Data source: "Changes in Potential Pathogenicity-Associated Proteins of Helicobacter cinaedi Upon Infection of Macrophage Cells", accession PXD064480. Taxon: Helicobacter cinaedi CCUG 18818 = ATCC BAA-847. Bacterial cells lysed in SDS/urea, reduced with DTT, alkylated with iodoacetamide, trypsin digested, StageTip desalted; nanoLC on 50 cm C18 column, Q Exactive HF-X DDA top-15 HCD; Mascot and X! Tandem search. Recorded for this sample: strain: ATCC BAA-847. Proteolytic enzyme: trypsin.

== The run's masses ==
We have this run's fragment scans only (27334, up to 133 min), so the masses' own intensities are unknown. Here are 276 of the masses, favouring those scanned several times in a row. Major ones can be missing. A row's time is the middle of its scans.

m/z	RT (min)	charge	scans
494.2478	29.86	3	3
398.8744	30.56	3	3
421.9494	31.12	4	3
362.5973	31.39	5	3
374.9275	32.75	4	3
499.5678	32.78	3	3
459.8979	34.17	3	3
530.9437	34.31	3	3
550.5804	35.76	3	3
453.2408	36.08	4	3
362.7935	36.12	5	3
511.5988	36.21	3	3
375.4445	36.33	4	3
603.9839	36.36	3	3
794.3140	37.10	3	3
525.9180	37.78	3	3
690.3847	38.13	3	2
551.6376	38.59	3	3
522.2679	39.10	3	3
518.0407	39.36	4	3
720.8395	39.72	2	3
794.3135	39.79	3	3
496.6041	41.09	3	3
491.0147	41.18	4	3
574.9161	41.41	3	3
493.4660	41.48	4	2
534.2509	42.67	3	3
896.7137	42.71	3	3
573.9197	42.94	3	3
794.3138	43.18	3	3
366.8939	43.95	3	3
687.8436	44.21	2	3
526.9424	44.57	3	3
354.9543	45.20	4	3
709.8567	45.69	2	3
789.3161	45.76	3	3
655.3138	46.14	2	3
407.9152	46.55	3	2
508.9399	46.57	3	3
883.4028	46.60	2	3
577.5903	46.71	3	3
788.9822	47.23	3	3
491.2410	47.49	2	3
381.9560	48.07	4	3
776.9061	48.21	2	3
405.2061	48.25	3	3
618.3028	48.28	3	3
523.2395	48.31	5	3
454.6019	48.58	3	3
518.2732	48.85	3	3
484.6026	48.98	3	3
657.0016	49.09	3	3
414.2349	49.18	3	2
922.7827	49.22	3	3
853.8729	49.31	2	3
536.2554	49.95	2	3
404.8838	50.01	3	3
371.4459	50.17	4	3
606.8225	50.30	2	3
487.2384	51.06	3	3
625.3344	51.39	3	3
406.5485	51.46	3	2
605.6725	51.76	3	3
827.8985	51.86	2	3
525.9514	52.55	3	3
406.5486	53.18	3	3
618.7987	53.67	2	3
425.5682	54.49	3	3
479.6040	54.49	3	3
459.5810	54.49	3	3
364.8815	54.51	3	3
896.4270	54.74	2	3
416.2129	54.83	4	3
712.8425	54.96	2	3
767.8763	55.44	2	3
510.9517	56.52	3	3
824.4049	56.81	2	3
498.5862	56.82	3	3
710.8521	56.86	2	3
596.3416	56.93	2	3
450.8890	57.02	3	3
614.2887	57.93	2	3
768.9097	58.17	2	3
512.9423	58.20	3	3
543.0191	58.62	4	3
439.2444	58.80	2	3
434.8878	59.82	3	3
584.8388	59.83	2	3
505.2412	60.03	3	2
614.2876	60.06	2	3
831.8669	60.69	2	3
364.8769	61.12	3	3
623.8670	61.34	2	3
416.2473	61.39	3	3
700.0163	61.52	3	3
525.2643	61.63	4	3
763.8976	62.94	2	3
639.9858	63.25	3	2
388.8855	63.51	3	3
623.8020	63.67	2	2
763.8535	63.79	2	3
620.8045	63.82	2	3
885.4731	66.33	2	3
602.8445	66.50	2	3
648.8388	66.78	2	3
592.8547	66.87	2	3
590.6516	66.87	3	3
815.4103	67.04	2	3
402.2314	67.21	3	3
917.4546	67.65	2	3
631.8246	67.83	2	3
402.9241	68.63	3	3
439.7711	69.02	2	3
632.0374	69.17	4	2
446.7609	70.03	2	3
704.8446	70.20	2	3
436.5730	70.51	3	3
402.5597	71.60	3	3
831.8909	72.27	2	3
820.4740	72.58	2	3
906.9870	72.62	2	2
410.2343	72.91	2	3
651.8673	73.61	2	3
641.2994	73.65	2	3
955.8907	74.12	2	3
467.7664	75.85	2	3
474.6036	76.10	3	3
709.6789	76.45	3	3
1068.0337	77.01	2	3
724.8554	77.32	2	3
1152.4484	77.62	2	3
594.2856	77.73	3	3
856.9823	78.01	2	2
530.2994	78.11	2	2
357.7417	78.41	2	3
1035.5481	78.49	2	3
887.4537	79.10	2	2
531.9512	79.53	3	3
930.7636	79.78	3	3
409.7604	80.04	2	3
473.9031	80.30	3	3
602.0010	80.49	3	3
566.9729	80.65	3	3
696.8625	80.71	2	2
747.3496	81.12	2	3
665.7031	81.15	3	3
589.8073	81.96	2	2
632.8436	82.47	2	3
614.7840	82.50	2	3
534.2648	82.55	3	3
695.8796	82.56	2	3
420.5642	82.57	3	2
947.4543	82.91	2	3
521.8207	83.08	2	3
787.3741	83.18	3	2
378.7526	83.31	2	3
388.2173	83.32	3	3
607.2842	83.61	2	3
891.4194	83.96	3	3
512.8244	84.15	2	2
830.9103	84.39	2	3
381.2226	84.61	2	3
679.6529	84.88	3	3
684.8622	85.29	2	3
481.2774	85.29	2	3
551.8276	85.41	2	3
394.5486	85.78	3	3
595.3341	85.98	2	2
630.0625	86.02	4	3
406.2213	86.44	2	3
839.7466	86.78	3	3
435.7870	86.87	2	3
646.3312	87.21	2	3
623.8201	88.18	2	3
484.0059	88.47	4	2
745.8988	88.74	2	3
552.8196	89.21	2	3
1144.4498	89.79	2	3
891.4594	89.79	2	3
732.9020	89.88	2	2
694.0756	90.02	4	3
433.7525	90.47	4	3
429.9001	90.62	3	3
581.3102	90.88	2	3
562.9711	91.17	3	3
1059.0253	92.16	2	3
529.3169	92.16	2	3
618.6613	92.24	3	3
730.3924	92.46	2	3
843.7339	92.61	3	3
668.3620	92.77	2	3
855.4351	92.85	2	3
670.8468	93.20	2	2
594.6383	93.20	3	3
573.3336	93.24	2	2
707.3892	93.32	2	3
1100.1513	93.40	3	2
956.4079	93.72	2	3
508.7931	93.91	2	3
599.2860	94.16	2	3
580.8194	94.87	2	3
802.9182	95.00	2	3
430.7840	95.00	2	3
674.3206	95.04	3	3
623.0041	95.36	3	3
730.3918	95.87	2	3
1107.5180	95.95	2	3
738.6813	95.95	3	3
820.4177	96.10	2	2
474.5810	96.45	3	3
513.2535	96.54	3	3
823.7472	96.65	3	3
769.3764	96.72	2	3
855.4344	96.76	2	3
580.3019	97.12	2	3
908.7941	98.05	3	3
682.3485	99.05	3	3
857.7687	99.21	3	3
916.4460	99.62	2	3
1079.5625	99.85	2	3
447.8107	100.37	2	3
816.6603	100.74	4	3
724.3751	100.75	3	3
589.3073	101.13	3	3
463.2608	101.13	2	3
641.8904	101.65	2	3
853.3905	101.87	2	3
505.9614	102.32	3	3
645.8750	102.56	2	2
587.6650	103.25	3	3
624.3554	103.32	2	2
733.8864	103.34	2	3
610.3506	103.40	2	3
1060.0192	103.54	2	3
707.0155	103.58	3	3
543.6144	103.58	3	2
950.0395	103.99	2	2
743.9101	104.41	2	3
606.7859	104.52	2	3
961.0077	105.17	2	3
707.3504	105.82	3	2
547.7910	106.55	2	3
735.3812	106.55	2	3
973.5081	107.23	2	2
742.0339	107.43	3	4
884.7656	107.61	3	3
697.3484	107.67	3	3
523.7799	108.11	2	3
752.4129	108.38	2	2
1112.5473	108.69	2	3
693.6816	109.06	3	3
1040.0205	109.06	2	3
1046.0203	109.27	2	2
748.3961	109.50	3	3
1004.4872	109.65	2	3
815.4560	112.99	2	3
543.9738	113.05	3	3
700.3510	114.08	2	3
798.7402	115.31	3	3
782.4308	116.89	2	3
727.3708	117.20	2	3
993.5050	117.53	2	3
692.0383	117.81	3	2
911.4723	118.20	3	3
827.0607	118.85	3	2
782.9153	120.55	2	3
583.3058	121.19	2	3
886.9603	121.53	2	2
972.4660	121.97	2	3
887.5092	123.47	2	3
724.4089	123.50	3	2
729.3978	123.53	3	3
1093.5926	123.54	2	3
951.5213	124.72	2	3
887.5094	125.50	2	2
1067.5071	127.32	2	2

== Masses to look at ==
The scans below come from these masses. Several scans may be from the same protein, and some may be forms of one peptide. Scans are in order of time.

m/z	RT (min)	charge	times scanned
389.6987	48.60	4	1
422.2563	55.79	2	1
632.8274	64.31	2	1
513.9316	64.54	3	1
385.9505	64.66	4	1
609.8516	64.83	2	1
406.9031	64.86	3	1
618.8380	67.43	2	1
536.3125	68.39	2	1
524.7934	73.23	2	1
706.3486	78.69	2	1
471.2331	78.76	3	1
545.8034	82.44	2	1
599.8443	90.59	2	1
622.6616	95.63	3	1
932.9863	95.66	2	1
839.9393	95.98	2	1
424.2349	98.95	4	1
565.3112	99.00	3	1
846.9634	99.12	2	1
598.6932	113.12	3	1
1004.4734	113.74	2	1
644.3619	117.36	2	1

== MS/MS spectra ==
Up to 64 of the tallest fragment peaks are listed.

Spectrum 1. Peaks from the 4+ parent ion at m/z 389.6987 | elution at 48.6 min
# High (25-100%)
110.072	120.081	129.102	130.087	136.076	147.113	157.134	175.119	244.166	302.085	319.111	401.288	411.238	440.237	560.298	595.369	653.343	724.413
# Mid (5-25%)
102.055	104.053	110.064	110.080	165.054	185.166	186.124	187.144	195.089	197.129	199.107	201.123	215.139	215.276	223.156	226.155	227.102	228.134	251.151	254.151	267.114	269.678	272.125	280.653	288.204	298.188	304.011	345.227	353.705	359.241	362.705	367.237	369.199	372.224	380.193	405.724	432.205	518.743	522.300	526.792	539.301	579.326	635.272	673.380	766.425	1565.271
Top candidate: AIDGM(ox)LEHLPC(cam)RK
Certainty: 90%
From: Glucose-6-phosphate isomerase (pgi, A0AAI8MNU8)
Identified fragments: 102.06 is imm. E | 104.05 is imm. M | 110.07 is imm. H | 129.10 is y1-H2O+ | 130.09 is y1-NH3+ | 147.11 is y1+ | 157.13 is a2+ | 280.65 is y4++ | 380.19 is internal LEH | 405.72 is y6++ | 526.79 is y8++ | 560.30 is y4+ | 673.38 is y5+

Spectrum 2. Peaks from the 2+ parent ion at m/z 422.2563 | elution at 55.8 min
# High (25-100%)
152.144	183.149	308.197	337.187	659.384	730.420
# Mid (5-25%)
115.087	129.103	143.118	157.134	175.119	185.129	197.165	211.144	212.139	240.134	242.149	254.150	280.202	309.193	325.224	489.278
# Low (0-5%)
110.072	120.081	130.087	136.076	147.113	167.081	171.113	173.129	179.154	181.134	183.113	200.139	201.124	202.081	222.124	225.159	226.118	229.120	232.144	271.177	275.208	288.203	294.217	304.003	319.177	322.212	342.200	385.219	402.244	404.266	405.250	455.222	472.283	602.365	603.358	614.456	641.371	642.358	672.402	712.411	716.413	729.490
Top candidate: LAGLSNIR
Certainty: 99%
From: Chromosome partitioning protein (parB, A0AAI8MN30)
Identified fragments: 157.13 is a2+ | 175.12 is y1+ | 185.13 is b2+ | 242.15 is b3+ | 271.18 is y2-NH3+ | 288.20 is y2+ | 385.22 is y3-NH3+ | 402.24 is y3+ | 489.28 is y4+ | 602.37 is y5+ | 641.37 is y6-H2O+ | 642.36 is y6-NH3+ | 659.38 is y6+ | 712.41 is y7-H2O+ | 730.42 is y7+

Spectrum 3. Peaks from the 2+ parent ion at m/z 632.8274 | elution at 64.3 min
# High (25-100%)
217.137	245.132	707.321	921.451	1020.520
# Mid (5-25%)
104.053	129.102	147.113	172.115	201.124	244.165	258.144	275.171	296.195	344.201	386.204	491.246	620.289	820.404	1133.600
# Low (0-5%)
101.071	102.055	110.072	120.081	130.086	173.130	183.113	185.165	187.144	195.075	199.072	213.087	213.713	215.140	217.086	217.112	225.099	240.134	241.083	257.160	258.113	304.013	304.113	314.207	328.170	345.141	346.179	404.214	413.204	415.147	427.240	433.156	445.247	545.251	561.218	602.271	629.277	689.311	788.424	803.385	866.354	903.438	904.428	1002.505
Top candidate: MLVTLSESEQK
Certainty: 99%
From: Chromosome partitioning protein (parB, A0AAI8MN30)
Identified fragments: 101.07 is imm. Q | 102.06 is imm. E | 104.05 is imm. M | 129.10 is y1-H2O+ | 130.09 is y1-NH3+ | 147.11 is y1+ | 173.13 is internal VT-CO | 183.11 is internal VT-H2O | 187.14 is internal TL-CO | 201.12 is internal VT | 215.14 is internal TL | 217.14 is a2+ | 245.13 is b2+ | 257.16 is y2-H2O+ | 258.14 is y2-NH3+ | 275.17 is y2+ | 296.20 is internal LVT-H2O | 304.11 is internal SES | 314.21 is internal LVT | 344.20 is b3+ | 345.14 is internal SEQ | 386.20 is y3-H2O+ | 404.21 is y3+ | 427.24 is b4-H2O+ | 433.16 is internal SESE | 445.25 is b4+ | 491.25 is y4+ | 620.29 is y5+ | 689.31 is y6-H2O+ | 707.32 is y6+ | 803.39 is y7-NH3+ | 820.40 is y7+ | 903.44 is y8-H2O+ | 904.43 is y8-NH3+ | 921.45 is y8+ | 1002.51 is y9-H2O+ | 1020.52 is y9+ | 1133.60 is y10+

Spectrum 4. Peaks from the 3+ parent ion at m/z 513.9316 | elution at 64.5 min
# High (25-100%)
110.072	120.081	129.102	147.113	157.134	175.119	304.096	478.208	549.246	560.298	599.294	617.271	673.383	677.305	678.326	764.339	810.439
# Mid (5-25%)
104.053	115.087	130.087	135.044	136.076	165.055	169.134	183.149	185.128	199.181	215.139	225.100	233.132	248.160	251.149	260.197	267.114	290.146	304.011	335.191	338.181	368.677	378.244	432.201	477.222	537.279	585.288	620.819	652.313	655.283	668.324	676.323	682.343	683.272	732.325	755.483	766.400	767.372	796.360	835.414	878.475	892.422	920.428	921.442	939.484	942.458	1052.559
Against scan 1, this peptide measures about 15.99 Da lighter. The peaks in common include scan 1's y1+, y4+ and y5+.
Top candidate: AIDGMLEHLPC(cam)RK
Certainty: 99%
From: Glucose-6-phosphate isomerase (pgi, A0AAI8MNU8)
Identified fragments: 104.05 is imm. M | 110.07 is imm. H | 129.10 is y1-H2O+ | 130.09 is y1-NH3+ | 147.11 is y1+ | 157.13 is a2+ | 185.13 is b2+ | 304.10 is internal DGM | 560.30 is y4+ | 620.82 is y10++ | 673.38 is y5+ | 678.33 is y11++ | 810.44 is y6+ | 939.48 is y7+ | 1052.56 is y8+

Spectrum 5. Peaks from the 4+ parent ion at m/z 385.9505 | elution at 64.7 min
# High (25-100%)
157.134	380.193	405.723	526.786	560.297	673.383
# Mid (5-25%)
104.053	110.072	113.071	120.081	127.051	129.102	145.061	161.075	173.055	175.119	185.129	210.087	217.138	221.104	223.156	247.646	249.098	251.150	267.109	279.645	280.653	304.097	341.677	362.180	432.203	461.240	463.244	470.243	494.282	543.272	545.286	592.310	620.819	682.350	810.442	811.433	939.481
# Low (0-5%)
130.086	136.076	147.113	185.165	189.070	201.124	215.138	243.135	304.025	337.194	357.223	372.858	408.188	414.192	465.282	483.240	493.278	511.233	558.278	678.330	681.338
Top candidate: AIDGMLEHLPC(cam)RK picked at isotope +1
Certainty: 99%
From: Glucose-6-phosphate isomerase (pgi, A0AAI8MNU8)
Identified fragments: 104.05 is imm. M | 110.07 is imm. H | 129.10 is y1-H2O+ | 130.09 is y1-NH3+ | 145.06 is internal DG-CO | 147.11 is y1+ | 157.13 is a2+ | 161.08 is internal GM-CO | 173.06 is internal DG | 185.13 is b2+ | 189.07 is internal GM | 215.14 is internal LE-CO | 223.16 is internal HL-CO | 243.14 is internal LE | 249.10 is internal EH-H2O | 251.15 is internal HL | 267.11 is internal EH | 280.65 is y4++ | 304.10 is internal DGM | 337.19 is y5++ | 362.18 is internal LEH-H2O | 380.19 is internal LEH | 405.72 is y6++ | 414.19 is internal PC(cam)R | 461.24 is y7-H2O++ | 463.24 is y3+ | 470.24 is y7++ | 493.28 is internal LEHL | 511.23 is internal MLEH | 526.79 is y8++ | 543.27 is y4-NH3+ | 560.30 is y4+ | 592.31 is y9++ | 620.82 is y10++ | 673.38 is y5+ | 678.33 is y11++ | 810.44 is y6+ | 939.48 is y7+

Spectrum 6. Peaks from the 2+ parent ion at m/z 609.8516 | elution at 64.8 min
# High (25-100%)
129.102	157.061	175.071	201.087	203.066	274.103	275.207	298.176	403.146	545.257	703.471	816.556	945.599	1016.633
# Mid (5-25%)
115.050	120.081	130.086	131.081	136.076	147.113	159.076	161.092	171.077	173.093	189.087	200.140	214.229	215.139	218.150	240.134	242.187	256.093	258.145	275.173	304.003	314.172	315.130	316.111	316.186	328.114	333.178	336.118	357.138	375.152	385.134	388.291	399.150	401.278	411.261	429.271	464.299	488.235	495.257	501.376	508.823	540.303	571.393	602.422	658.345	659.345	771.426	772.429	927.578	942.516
Top candidate: SDAEITTLLKK
Certainty: 99%
From: Chromosome partitioning protein (parB, A0AAI8MN30)
Identified fragments: 129.10 is y1-H2O+ | 130.09 is y1-NH3+ | 147.11 is y1+ | 173.09 is internal AE-CO | 175.07 is a2+ | 201.09 is internal AE | 203.07 is b2+ | 215.14 is internal IT | 242.19 is internal LK | 256.09 is b3-H2O+ | 274.10 is b3+ | 275.21 is y2+ | 298.18 is internal ITT-H2O | 314.17 is internal AEI | 316.11 is internal DAE | 316.19 is internal ITT | 375.15 is a4+ | 385.13 is b4-H2O+ | 388.29 is y3+ | 403.15 is b4+ | 429.27 is internal ITTL | 464.30 is y8-H2O++ | 501.38 is y4+ | 508.82 is y9++ | 602.42 is y5+ | 703.47 is y6+ | 816.56 is y7+ | 927.58 is y8-H2O+ | 945.60 is y8+ | 1016.63 is y9+

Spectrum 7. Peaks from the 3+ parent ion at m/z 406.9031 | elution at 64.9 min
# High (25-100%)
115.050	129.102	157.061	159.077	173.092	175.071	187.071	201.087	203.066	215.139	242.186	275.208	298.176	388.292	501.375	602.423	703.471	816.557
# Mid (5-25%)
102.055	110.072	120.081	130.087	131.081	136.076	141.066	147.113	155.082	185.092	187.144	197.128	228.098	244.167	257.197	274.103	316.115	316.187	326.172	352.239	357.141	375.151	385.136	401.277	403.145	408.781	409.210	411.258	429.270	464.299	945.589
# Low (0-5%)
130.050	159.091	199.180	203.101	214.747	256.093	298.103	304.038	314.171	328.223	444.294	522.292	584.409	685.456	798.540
Same neutral mass as scan 6, at another charge and at about the same time. Recurring here: scan 6's y1+, y2+, y3+, y4+, y5+, y6+, y7+ and y8+.
Top candidate: SDAEITTLLKK
Certainty: 99%
From: Chromosome partitioning protein (parB, A0AAI8MN30)
Identified fragments: 102.06 is imm. E | 129.10 is y1-H2O+ | 130.09 is y1-NH3+ | 147.11 is y1+ | 175.07 is a2+ | 203.07 is b2+ | 256.09 is b3-H2O+ | 257.20 is y2-H2O+ | 274.10 is b3+ | 275.21 is y2+ | 298.10 is internal DAE-H2O | 298.18 is internal ITT-H2O | 314.17 is internal AEI | 316.12 is internal DAE | 316.19 is internal ITT | 328.22 is internal TLL | 352.24 is y6++ | 375.15 is a4+ | 385.14 is b4-H2O+ | 388.29 is y3+ | 403.15 is b4+ | 408.78 is y7++ | 429.27 is internal ITTL | 464.30 is y8-H2O++ | 501.38 is y4+ | 584.41 is y5-H2O+ | 602.42 is y5+ | 685.46 is y6-H2O+ | 703.47 is y6+ | 798.54 is y7-H2O+ | 816.56 is y7+ | 945.59 is y8+

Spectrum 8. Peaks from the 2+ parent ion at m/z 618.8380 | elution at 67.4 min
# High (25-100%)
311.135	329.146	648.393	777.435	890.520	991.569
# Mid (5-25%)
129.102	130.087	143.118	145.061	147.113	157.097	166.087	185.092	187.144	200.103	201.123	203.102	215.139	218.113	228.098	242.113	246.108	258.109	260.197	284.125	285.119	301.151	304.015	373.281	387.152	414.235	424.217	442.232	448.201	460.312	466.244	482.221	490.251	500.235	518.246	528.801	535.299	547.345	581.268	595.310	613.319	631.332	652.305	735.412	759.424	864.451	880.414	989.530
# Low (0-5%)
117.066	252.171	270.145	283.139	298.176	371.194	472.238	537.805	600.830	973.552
Top candidate: SGTTIETSSLLK
Certainty: 99%
From: Glucose-6-phosphate isomerase (pgi, A0AAI8MNU8)
Identified fragments: 117.07 is a2+ | 129.10 is y1-H2O+ | 130.09 is y1-NH3+ | 145.06 is b2+ | 147.11 is y1+ | 185.09 is internal TT-H2O | 187.14 is internal TI-CO | 201.12 is internal SL | 203.10 is internal TT | 215.14 is internal TI | 218.11 is a3+ | 228.10 is b3-H2O+ | 246.11 is b3+ | 260.20 is y2+ | 329.15 is b4-H2O+ | 373.28 is y3+ | 442.23 is b5-H2O+ | 460.31 is y4+ | 537.81 is y10-H2O++ | 547.35 is y5+ | 648.39 is y6+ | 759.42 is y7-H2O+ | 777.44 is y7+ | 890.52 is y8+ | 973.55 is y9-H2O+ | 991.57 is y9+

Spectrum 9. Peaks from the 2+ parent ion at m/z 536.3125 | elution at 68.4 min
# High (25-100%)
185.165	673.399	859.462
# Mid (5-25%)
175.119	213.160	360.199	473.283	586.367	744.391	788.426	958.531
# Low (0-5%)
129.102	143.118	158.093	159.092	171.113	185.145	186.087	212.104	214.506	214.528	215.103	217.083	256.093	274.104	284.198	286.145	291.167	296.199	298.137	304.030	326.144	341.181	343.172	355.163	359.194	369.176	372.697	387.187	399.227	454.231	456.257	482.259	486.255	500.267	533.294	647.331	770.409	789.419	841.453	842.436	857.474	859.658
Top candidate: LVADSIIGQR
Certainty: 99%
From: Chromosome partitioning protein (parB, A0AAI8MN30)
Identified fragments: 143.12 is internal VA-CO | 158.09 is y1-NH3+ | 171.11 is internal VA | 175.12 is y1+ | 185.17 is a2+ | 186.09 is internal GQ | 213.16 is b2+ | 256.09 is internal ADS-H2O | 274.10 is internal ADS | 284.20 is b3+ | 343.17 is y3-NH3+ | 360.20 is y3+ | 387.19 is internal ADSI | 399.23 is b4+ | 456.26 is y4-NH3+ | 473.28 is y4+ | 486.26 is b5+ | 586.37 is y5+ | 673.40 is y6+ | 770.41 is y7-H2O+ | 788.43 is y7+ | 841.45 is y8-H2O+ | 842.44 is y8-NH3+ | 859.46 is y8+ | 958.53 is y9+

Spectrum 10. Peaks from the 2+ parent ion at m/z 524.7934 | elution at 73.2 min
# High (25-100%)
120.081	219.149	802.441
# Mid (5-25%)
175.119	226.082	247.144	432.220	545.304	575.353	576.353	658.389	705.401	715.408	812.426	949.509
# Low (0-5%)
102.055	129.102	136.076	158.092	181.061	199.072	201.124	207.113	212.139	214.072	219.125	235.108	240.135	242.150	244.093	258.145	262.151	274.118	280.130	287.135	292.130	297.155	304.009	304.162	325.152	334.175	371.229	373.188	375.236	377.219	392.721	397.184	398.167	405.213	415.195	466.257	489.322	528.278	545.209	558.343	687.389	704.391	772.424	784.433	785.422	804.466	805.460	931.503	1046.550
Top candidate: VFSGILQER
Certainty: 99%
From: Glucose-6-phosphate isomerase (pgi, A0AAI8MNU8)
Identified fragments: 102.06 is imm. E | 120.08 is imm. F | 158.09 is y1-NH3+ | 175.12 is y1+ | 207.11 is internal FS-CO | 219.15 is a2+ | 235.11 is internal FS | 240.14 is internal SGI-H2O | 242.15 is internal LQ | 247.14 is b2+ | 258.15 is internal SGI | 274.12 is internal FSG-H2O | 287.14 is y2-NH3+ | 292.13 is internal FSG | 304.16 is y2+ | 334.18 is b3+ | 371.23 is internal SGIL | 373.19 is b4-H2O+ | 392.72 is y7-H2O++ | 405.21 is internal FSGI | 415.20 is y3-NH3+ | 432.22 is y3+ | 466.26 is y8-H2O++ | 528.28 is y4-NH3+ | 545.30 is y4+ | 658.39 is y5+ | 715.41 is y6+ | 784.43 is y7-H2O+ | 785.42 is y7-NH3+ | 802.44 is y7+ | 931.50 is y8-H2O+ | 949.51 is y8+

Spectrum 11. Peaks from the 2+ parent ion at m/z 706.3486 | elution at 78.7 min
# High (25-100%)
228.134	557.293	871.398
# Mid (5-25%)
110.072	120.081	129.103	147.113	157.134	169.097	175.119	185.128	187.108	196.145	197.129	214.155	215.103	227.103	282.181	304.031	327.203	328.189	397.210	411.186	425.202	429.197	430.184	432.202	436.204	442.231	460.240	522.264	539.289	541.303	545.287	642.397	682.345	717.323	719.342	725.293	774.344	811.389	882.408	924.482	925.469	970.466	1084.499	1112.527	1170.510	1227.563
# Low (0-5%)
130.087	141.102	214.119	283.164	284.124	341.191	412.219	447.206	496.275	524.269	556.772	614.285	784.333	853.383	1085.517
Relative to scan 4, this peptide measures about 128.09 Da lighter. Shared peaks include that scan's b2+. Shifted by that mass, divided by the ion's charge: scan 4's y4+ to 432.20 (y3+ here), y5+ to 545.29 (y4+ here), y6+ to 682.35 (y5+ here), y7+ to 811.39 (y6+ here), y10++ to 556.77 (y9++ here).
Top candidate: AIDGMLEHLPC(cam)R
Certainty: 99%
From: Glucose-6-phosphate isomerase (pgi, A0AAI8MNU8)
Identified fragments: 110.07 is imm. H | 157.13 is a2+ | 175.12 is y1+ | 185.13 is b2+ | 425.20 is b8-H2O++ | 432.20 is y3+ | 545.29 is y4+ | 556.77 is y9++ | 614.29 is y10++ | 682.35 is y5+ | 811.39 is y6+ | 1112.53 is y9+ | 1227.56 is y10+

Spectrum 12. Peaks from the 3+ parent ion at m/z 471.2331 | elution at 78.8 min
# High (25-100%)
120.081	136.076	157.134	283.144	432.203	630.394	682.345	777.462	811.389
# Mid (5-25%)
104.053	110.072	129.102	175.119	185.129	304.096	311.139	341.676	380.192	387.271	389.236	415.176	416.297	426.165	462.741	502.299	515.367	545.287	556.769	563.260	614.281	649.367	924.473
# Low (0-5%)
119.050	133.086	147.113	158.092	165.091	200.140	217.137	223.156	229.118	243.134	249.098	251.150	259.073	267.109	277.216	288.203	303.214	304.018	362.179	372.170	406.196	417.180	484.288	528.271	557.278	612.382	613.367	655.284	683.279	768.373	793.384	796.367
Same neutral mass as scan 11, in a different charge state and at about the same time. Shared peaks include scan 11's b2+, y1+, y3+, y4+, y5+, y6+, y9++ and y10++.
Top candidate: AIDGMLEHLPC(cam)R
Certainty: 99%
From: Glucose-6-phosphate isomerase (pgi, A0AAI8MNU8)
Identified fragments: 104.05 is imm. M | 110.07 is imm. H | 157.13 is a2+ | 158.09 is y1-NH3+ | 175.12 is y1+ | 185.13 is b2+ | 304.10 is internal DGM | 341.68 is y5++ | 380.19 is internal LEH | 406.20 is y6++ | 415.18 is y3-NH3+ | 417.18 is internal IDGM | 432.20 is y3+ | 462.74 is y7++ | 545.29 is y4+ | 556.77 is y9++ | 614.28 is y10++ | 682.35 is y5+ | 793.38 is y6-H2O+ | 811.39 is y6+ | 924.47 is y7+

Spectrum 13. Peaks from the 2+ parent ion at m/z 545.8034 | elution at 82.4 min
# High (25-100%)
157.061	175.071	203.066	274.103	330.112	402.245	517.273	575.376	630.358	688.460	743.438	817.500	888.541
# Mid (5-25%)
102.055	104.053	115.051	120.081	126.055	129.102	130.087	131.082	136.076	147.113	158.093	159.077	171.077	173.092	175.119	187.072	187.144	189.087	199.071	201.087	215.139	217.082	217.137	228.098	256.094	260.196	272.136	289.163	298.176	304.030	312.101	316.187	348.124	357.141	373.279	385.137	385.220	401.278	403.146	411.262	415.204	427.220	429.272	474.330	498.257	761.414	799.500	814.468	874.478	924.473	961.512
Compared with scan 7, the neutral mass is about 128.10 Da lighter. Recurring here: that scan's b2+, b3+, b4+ and y1+. Moved by the same mass: scan 7's y3+ to 260.20 (y2+ here), y4+ to 373.28 (y3+ here), y5+ to 474.33 (y4+ here), y6+ to 575.38 (y5+ here), y7+ to 688.46 (y6+ here).
Top candidate: SDAEITTLLK
Certainty: 99%
From: Chromosome partitioning protein (parB, A0AAI8MN30)
Identified fragments: 102.06 is imm. E | 129.10 is y1-H2O+ | 130.09 is y1-NH3+ | 147.11 is y1+ | 175.07 is a2+ | 203.07 is b2+ | 256.09 is b3-H2O+ | 260.20 is y2+ | 274.10 is b3+ | 298.18 is internal ITT-H2O | 316.19 is internal ITT | 373.28 is y3+ | 385.14 is b4-H2O+ | 403.15 is b4+ | 429.27 is internal ITTL | 474.33 is y4+ | 575.38 is y5+ | 688.46 is y6+ | 799.50 is y7-H2O+ | 817.50 is y7+ | 888.54 is y8+
Apparently also in the isolation window: ESMLLDINR, 2+, precursor 545.78. Ions: 175.12 is y1+ | 217.08 is b2+ | 289.16 is y2+ | 348.12 is b3+ | 402.25 is y3+ | 517.27 is y4+ | 630.36 is y5+ | 743.44 is y6+ | 874.48 is y7+ | 961.51 is y8+

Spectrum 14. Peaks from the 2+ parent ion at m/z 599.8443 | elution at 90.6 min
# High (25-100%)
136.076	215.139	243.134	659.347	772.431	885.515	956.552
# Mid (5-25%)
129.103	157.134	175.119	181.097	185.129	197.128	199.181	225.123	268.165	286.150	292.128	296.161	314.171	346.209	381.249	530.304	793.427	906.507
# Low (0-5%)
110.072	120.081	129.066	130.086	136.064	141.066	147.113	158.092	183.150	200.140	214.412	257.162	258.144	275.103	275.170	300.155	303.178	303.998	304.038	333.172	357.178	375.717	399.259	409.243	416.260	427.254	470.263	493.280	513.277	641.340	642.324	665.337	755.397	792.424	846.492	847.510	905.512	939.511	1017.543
Top candidate: ELAIIENIQR
Certainty: 99%
From: Chromosome partitioning protein (parB, A0AAI8MN30)
Identified fragments: 157.13 is internal LA-CO | 158.09 is y1-NH3+ | 175.12 is y1+ | 185.13 is internal LA | 215.14 is a2+ | 225.12 is b2-H2O+ | 243.13 is b2+ | 286.15 is y2-NH3+ | 296.16 is b3-H2O+ | 303.18 is y2+ | 314.17 is b3+ | 357.18 is internal IEN | 399.26 is a4+ | 409.24 is b4-H2O+ | 416.26 is y3+ | 427.25 is b4+ | 470.26 is y8-NH3++ | 513.28 is y4-NH3+ | 530.30 is y4+ | 641.34 is y5-H2O+ | 642.32 is y5-NH3+ | 659.35 is y5+ | 755.40 is y6-NH3+ | 772.43 is y6+ | 885.52 is y7+ | 956.55 is y8+
Apparently also in the isolation window: YQIGEIFAQK, 2+, precursor 598.82. Ions: 147.11 is y1+ | 275.17 is y2+ | 292.13 is b2+ | 346.21 is y3+ | 493.28 is y4+ | 792.42 is y7+ | 905.51 is y8+

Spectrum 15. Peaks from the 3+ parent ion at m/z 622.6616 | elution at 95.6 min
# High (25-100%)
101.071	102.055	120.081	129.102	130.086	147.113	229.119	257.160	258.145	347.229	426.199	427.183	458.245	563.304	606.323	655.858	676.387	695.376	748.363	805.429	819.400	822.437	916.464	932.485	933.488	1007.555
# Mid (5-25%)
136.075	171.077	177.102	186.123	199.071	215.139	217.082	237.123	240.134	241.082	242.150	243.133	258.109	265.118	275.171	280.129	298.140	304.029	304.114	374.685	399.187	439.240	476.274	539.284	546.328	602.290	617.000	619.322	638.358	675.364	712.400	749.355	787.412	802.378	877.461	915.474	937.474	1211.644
Top candidate: KTFNQEALQELSESIK picked at isotope +1
Certainty: 99%
From: Chromosome partitioning protein (parB, A0AAI8MN30)
Identified fragments: 101.07 is imm. Q | 102.06 is imm. E | 120.08 is imm. F | 129.10 is y1-H2O+ | 130.09 is y1-NH3+ | 147.11 is y1+ | 199.07 is internal SE-H2O | 215.14 is internal EL-CO | 217.08 is internal SE | 242.15 is internal LQ | 243.13 is internal EL | 258.11 is internal QE | 304.11 is internal SES | 347.23 is y3+ | 374.69 is b6++ | 458.25 is y8-H2O++ | 476.27 is y4+ | 563.30 is y5+ | 602.29 is b5-NH3+ | 619.32 is b5+ | 676.39 is y6+ | 748.36 is b6+ | 802.38 is b7-NH3+ | 805.43 is y7+ | 819.40 is b7+ | 916.46 is y8-NH3+ | 932.49 is b8+ | 933.49 is y8+

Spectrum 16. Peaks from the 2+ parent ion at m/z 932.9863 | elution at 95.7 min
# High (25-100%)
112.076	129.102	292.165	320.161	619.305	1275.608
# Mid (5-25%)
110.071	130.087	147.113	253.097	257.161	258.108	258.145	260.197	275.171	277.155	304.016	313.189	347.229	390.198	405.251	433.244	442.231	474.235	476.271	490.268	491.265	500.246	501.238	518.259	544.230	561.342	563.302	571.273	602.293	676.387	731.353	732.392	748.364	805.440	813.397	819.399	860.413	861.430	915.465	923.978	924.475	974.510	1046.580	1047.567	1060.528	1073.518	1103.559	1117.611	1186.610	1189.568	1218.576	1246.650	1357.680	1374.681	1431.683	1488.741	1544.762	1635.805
Top candidate: KTFNQEALQELSESIK
Certainty: 99%
From: Chromosome partitioning protein (parB, A0AAI8MN30)
Identified fragments: 129.10 is y1-H2O+ | 130.09 is y1-NH3+ | 147.11 is y1+ | 260.20 is y2+ | 313.19 is internal ALQ | 347.23 is y3+ | 442.23 is internal QEAL | 474.24 is b4-NH3+ | 476.27 is y4+ | 491.27 is b4+ | 563.30 is y5+ | 602.29 is b5-NH3+ | 676.39 is y6+ | 748.36 is b6+ | 819.40 is b7+ | 915.47 is b8-NH3+ | 923.98 is precursor-H2O++ | 924.48 is precursor-NH3++ | 1046.58 is y9+ | 1060.53 is b9+ | 1117.61 is y10+ | 1246.65 is y11+ | 1357.68 is y12-NH3+ | 1488.74 is y13+ | 1635.81 is y14+

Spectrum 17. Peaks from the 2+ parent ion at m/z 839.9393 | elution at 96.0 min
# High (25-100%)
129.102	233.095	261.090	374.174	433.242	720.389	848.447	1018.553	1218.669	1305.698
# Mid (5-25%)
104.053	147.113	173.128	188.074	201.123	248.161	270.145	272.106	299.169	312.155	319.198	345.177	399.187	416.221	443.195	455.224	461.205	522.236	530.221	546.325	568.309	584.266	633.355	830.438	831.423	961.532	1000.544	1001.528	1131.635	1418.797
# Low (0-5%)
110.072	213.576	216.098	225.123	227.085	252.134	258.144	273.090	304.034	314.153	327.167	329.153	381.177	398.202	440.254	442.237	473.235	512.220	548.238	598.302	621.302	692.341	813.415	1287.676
Top candidate: MELSSLGIQSSINATK
Certainty: 99%
From: Chromosome partitioning protein (parB, A0AAI8MN30)
Identified fragments: 104.05 is imm. M | 129.10 is y1-H2O+ | 147.11 is y1+ | 173.13 is internal LS-CO | 201.12 is internal LS | 216.10 is internal QS | 233.10 is a2+ | 248.16 is y2+ | 258.14 is internal SLG | 261.09 is b2+ | 299.17 is internal GIQ | 319.20 is y3+ | 345.18 is internal SSLG | 374.17 is b3+ | 433.24 is y4+ | 443.20 is b4-H2O+ | 461.21 is b4+ | 546.33 is y5+ | 548.24 is b5+ | 633.36 is y6+ | 720.39 is y7+ | 813.42 is b8-H2O+ | 830.44 is y8-H2O+ | 831.42 is b8+ | 848.45 is y8+ | 961.53 is y9+ | 1000.54 is y10-H2O+ | 1001.53 is y10-NH3+ | 1018.55 is y10+ | 1131.64 is y11+ | 1218.67 is y12+ | 1305.70 is y13+ | 1418.80 is y14+

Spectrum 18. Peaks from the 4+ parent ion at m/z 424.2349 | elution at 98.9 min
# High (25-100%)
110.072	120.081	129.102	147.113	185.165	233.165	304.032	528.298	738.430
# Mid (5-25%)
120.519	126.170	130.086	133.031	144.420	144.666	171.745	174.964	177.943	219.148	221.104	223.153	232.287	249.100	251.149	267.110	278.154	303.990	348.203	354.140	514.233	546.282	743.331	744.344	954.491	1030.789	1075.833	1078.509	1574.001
Top candidate: LVFLEHTDPLHIMK picked at isotope +1
Certainty: 90%
From: Glucose-6-phosphate isomerase (pgi, A0AAI8MNU8)
Identified fragments: 110.07 is imm. H | 120.08 is imm. F | 129.10 is y1-H2O+ | 130.09 is y1-NH3+ | 147.11 is y1+ | 185.17 is a2+ | 223.15 is internal LH-CO | 251.15 is internal LH | 267.11 is internal EH | 278.15 is y2+ | 348.20 is internal PLH | 354.14 is internal HTD | 528.30 is y4+ | 546.28 is y9++ | 738.43 is y6+ | 954.49 is y8+

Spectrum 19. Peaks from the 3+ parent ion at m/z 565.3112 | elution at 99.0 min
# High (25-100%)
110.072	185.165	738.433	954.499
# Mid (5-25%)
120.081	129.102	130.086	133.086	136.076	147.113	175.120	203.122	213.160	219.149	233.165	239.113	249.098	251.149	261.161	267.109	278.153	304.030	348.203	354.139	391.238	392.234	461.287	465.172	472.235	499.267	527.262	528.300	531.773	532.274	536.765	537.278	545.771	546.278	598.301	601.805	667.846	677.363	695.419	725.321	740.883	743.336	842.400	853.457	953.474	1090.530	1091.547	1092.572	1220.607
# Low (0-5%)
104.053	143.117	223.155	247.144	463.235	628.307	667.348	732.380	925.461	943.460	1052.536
Top candidate: LVFLEHTDPLHIMK picked at isotope +1
Certainty: 99%
From: Glucose-6-phosphate isomerase (pgi, A0AAI8MNU8)
Identified fragments: 104.05 is imm. M | 110.07 is imm. H | 120.08 is imm. F | 129.10 is y1-H2O+ | 130.09 is y1-NH3+ | 147.11 is y1+ | 185.17 is a2+ | 213.16 is b2+ | 219.15 is internal VF-CO | 223.16 is internal LH-CO | 233.17 is internal FL-CO | 239.11 is internal HT | 247.14 is internal VF | 249.10 is internal EH-H2O | 251.15 is internal LH | 261.16 is internal FL | 267.11 is internal EH | 278.15 is y2+ | 348.20 is internal PLH | 354.14 is internal HTD | 391.24 is y3+ | 461.29 is internal PLHI | 527.26 is internal FLEH | 528.30 is y4+ | 537.28 is y9-H2O++ | 601.81 is y10-H2O++ | 667.35 is y11++ | 667.85 is y11++ isotope | 738.43 is y6+ | 740.88 is y12++ | 853.46 is y7+ | 954.50 is y8+ | 1052.54 is b9+ | 1220.61 is y10+

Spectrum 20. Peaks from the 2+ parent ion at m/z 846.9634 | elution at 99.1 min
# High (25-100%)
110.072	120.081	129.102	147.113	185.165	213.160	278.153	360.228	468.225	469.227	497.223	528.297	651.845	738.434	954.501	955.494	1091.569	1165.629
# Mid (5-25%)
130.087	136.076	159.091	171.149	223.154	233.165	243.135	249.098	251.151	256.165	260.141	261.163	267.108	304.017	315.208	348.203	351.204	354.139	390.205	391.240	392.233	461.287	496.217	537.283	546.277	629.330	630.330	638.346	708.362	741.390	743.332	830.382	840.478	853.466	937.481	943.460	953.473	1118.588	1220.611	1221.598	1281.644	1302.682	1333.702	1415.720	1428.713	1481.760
Top candidate: LVFLEHTDPLHIMK
Certainty: 99%
From: Glucose-6-phosphate isomerase (pgi, A0AAI8MNU8)
Identified fragments: 110.07 is imm. H | 120.08 is imm. F | 129.10 is y1-H2O+ | 130.09 is y1-NH3+ | 147.11 is y1+ | 185.17 is a2+ | 213.16 is b2+ | 223.15 is internal LH-CO | 243.14 is internal LE | 249.10 is internal EH-H2O | 251.15 is internal LH | 260.14 is y2-H2O+ | 267.11 is internal EH | 278.15 is y2+ | 348.20 is internal PLH | 354.14 is internal HTD | 360.23 is b3+ | 390.21 is internal FLE | 391.24 is y3+ | 461.29 is internal PLHI | 528.30 is y4+ | 537.28 is y9-H2O++ | 651.85 is b11++ | 738.43 is y6+ | 853.47 is y7+ | 937.48 is b8-H2O+ | 954.50 is y8+ | 955.49 is b8+ | 1091.57 is y9+ | 1165.63 is b10+ | 1220.61 is y10+ | 1302.68 is b11+ | 1333.70 is y11+

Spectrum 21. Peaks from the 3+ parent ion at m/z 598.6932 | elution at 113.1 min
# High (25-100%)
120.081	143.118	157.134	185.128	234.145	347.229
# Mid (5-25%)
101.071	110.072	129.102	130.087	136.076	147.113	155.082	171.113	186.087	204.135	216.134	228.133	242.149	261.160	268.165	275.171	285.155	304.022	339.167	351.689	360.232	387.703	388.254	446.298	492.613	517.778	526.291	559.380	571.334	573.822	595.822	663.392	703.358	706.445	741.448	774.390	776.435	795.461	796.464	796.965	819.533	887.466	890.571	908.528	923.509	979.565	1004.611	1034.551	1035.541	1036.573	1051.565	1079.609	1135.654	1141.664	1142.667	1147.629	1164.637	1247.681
Top candidate: ALQGVALHNALFIVISK
Certainty: 99%
From: Glucose-6-phosphate isomerase (pgi, A0AAI8MNU8)
Identified fragments: 101.07 is imm. Q | 110.07 is imm. H | 120.08 is imm. F | 129.10 is y1-H2O+ | 130.09 is y1-NH3+ | 143.12 is internal VA-CO | 147.11 is y1+ | 157.13 is a2+ | 171.11 is internal VA | 185.13 is b2+ | 186.09 is internal QG | 216.13 is y2-H2O+ | 228.13 is internal GVA | 234.15 is y2+ | 242.15 is internal LQ | 261.16 is internal LF | 285.16 is internal QGV | 347.23 is y3+ | 446.30 is y4+ | 559.38 is y5+ | 571.33 is y10++ | 663.39 is y12++ | 706.45 is y6+ | 741.45 is y14++ | 796.46 is y15-H2O++ | 796.97 is y15-NH3++ | 819.53 is y7+ | 887.47 is b9-NH3+ | 890.57 is y8+ | 1004.61 is y9+ | 1141.66 is y10+ | 1142.67 is y10+ isotope

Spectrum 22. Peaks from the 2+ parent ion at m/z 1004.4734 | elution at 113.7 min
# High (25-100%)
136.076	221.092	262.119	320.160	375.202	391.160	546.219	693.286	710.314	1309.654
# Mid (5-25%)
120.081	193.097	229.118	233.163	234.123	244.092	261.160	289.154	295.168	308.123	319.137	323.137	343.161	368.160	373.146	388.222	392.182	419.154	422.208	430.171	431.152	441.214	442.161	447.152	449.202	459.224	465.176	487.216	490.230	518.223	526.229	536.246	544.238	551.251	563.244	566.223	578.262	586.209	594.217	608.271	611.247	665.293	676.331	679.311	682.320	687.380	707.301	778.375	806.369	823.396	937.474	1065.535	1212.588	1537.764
Top candidate: SGYYDLPFQSYALQEAR
Certainty: 99%
From: Glucose-6-phosphate isomerase (pgi, A0AAI8MNU8)
Identified fragments: 120.08 is imm. F | 136.08 is imm. Y | 308.12 is b3+ | 375.20 is y3+ | 392.18 is internal YDL | 442.16 is internal YYD | 526.23 is internal FQSY | 586.21 is b5+ | 687.38 is y6+ | 937.47 is y8+ | 1065.54 is y9+ | 1212.59 is y10+ | 1309.65 is y11+ | 1537.76 is y13+

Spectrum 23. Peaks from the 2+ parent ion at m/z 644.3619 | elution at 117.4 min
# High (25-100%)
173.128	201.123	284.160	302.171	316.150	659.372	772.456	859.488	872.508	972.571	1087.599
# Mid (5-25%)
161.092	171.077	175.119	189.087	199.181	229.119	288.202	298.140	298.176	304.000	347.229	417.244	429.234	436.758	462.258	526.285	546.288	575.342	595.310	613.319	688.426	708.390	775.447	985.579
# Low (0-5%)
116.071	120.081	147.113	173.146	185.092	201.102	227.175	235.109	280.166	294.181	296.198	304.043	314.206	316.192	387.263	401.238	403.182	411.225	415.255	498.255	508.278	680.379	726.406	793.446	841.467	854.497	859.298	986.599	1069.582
Top candidate: SLDISLLEELR
Certainty: 99%
From: Chromosome partitioning protein (parB, A0AAI8MN30)
Identified fragments: 173.13 is a2+ | 175.12 is y1+ | 199.18 is internal LL-CO | 201.12 is b2+ | 227.18 is internal LL | 229.12 is internal LD | 288.20 is y2+ | 296.20 is internal ISL-H2O | 298.14 is b3-H2O+ | 314.21 is internal ISL | 316.15 is b3+ | 401.24 is a4+ | 411.23 is b4-H2O+ | 417.24 is y3+ | 429.23 is b4+ | 498.26 is b5-H2O+ | 546.29 is y4+ | 659.37 is y5+ | 772.46 is y6+ | 859.49 is y7+ | 972.57 is y8+ | 1069.58 is y9-H2O+ | 1087.60 is y9+
Apparently also in the isolation window: TSLLPSLLDSIK, 2+, precursor 643.88. Ions: 147.11 is y1+ | 189.09 is b2+ | 302.17 is b3+ | 347.23 is y3+ | 415.26 is b4+ | 462.26 is y4+ | 575.34 is y5+ | 688.43 is y6+ | 872.51 is y8+

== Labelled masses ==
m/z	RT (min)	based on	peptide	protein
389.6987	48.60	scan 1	AIDGM(ox)LEHLPC(cam)RK	pgi
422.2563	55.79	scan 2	LAGLSNIR	parB
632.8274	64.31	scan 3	MLVTLSESEQK	parB
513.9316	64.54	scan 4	AIDGMLEHLPC(cam)RK	pgi
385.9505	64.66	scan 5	AIDGMLEHLPC(cam)RK picked at isotope +1	pgi
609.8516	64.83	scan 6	SDAEITTLLKK	parB
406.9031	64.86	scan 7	SDAEITTLLKK	parB
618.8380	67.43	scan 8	SGTTIETSSLLK	pgi
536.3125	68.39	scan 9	LVADSIIGQR	parB
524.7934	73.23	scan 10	VFSGILQER	pgi
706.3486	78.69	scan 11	AIDGMLEHLPC(cam)R	pgi
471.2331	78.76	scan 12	AIDGMLEHLPC(cam)R	pgi
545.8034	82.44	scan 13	SDAEITTLLK	parB
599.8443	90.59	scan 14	ELAIIENIQR	parB
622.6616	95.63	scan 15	KTFNQEALQELSESIK picked at isotope +1	parB
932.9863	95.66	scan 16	KTFNQEALQELSESIK	parB
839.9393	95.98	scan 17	MELSSLGIQSSINATK	parB
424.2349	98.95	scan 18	LVFLEHTDPLHIMK picked at isotope +1	pgi
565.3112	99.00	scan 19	LVFLEHTDPLHIMK picked at isotope +1	pgi
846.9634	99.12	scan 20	LVFLEHTDPLHIMK	pgi
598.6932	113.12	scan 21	ALQGVALHNALFIVISK	pgi
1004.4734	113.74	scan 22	SGYYDLPFQSYALQEAR	pgi
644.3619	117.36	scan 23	SLDISLLEELR	parB

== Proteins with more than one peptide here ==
- Scans 1, 4, 5, 8, 10, 11, 12, 18, 19, 20, 21 and 22: 7 peptides of Glucose-6-phosphate isomerase (pgi, A0AAI8MNU8). These scans cover residues 30-38, 43-59, 89-101 and 105-147 of its 427 residues.
- Scans 2, 3, 6, 7, 9, 13, 14, 15, 16, 17 and 23: 9 peptides of Chromosome partitioning protein (parB, A0AAI8MN30). These scans cover residues 51-66, 98-105, 118-127, 193-213, 249-275 and 282-292 of its 295 residues.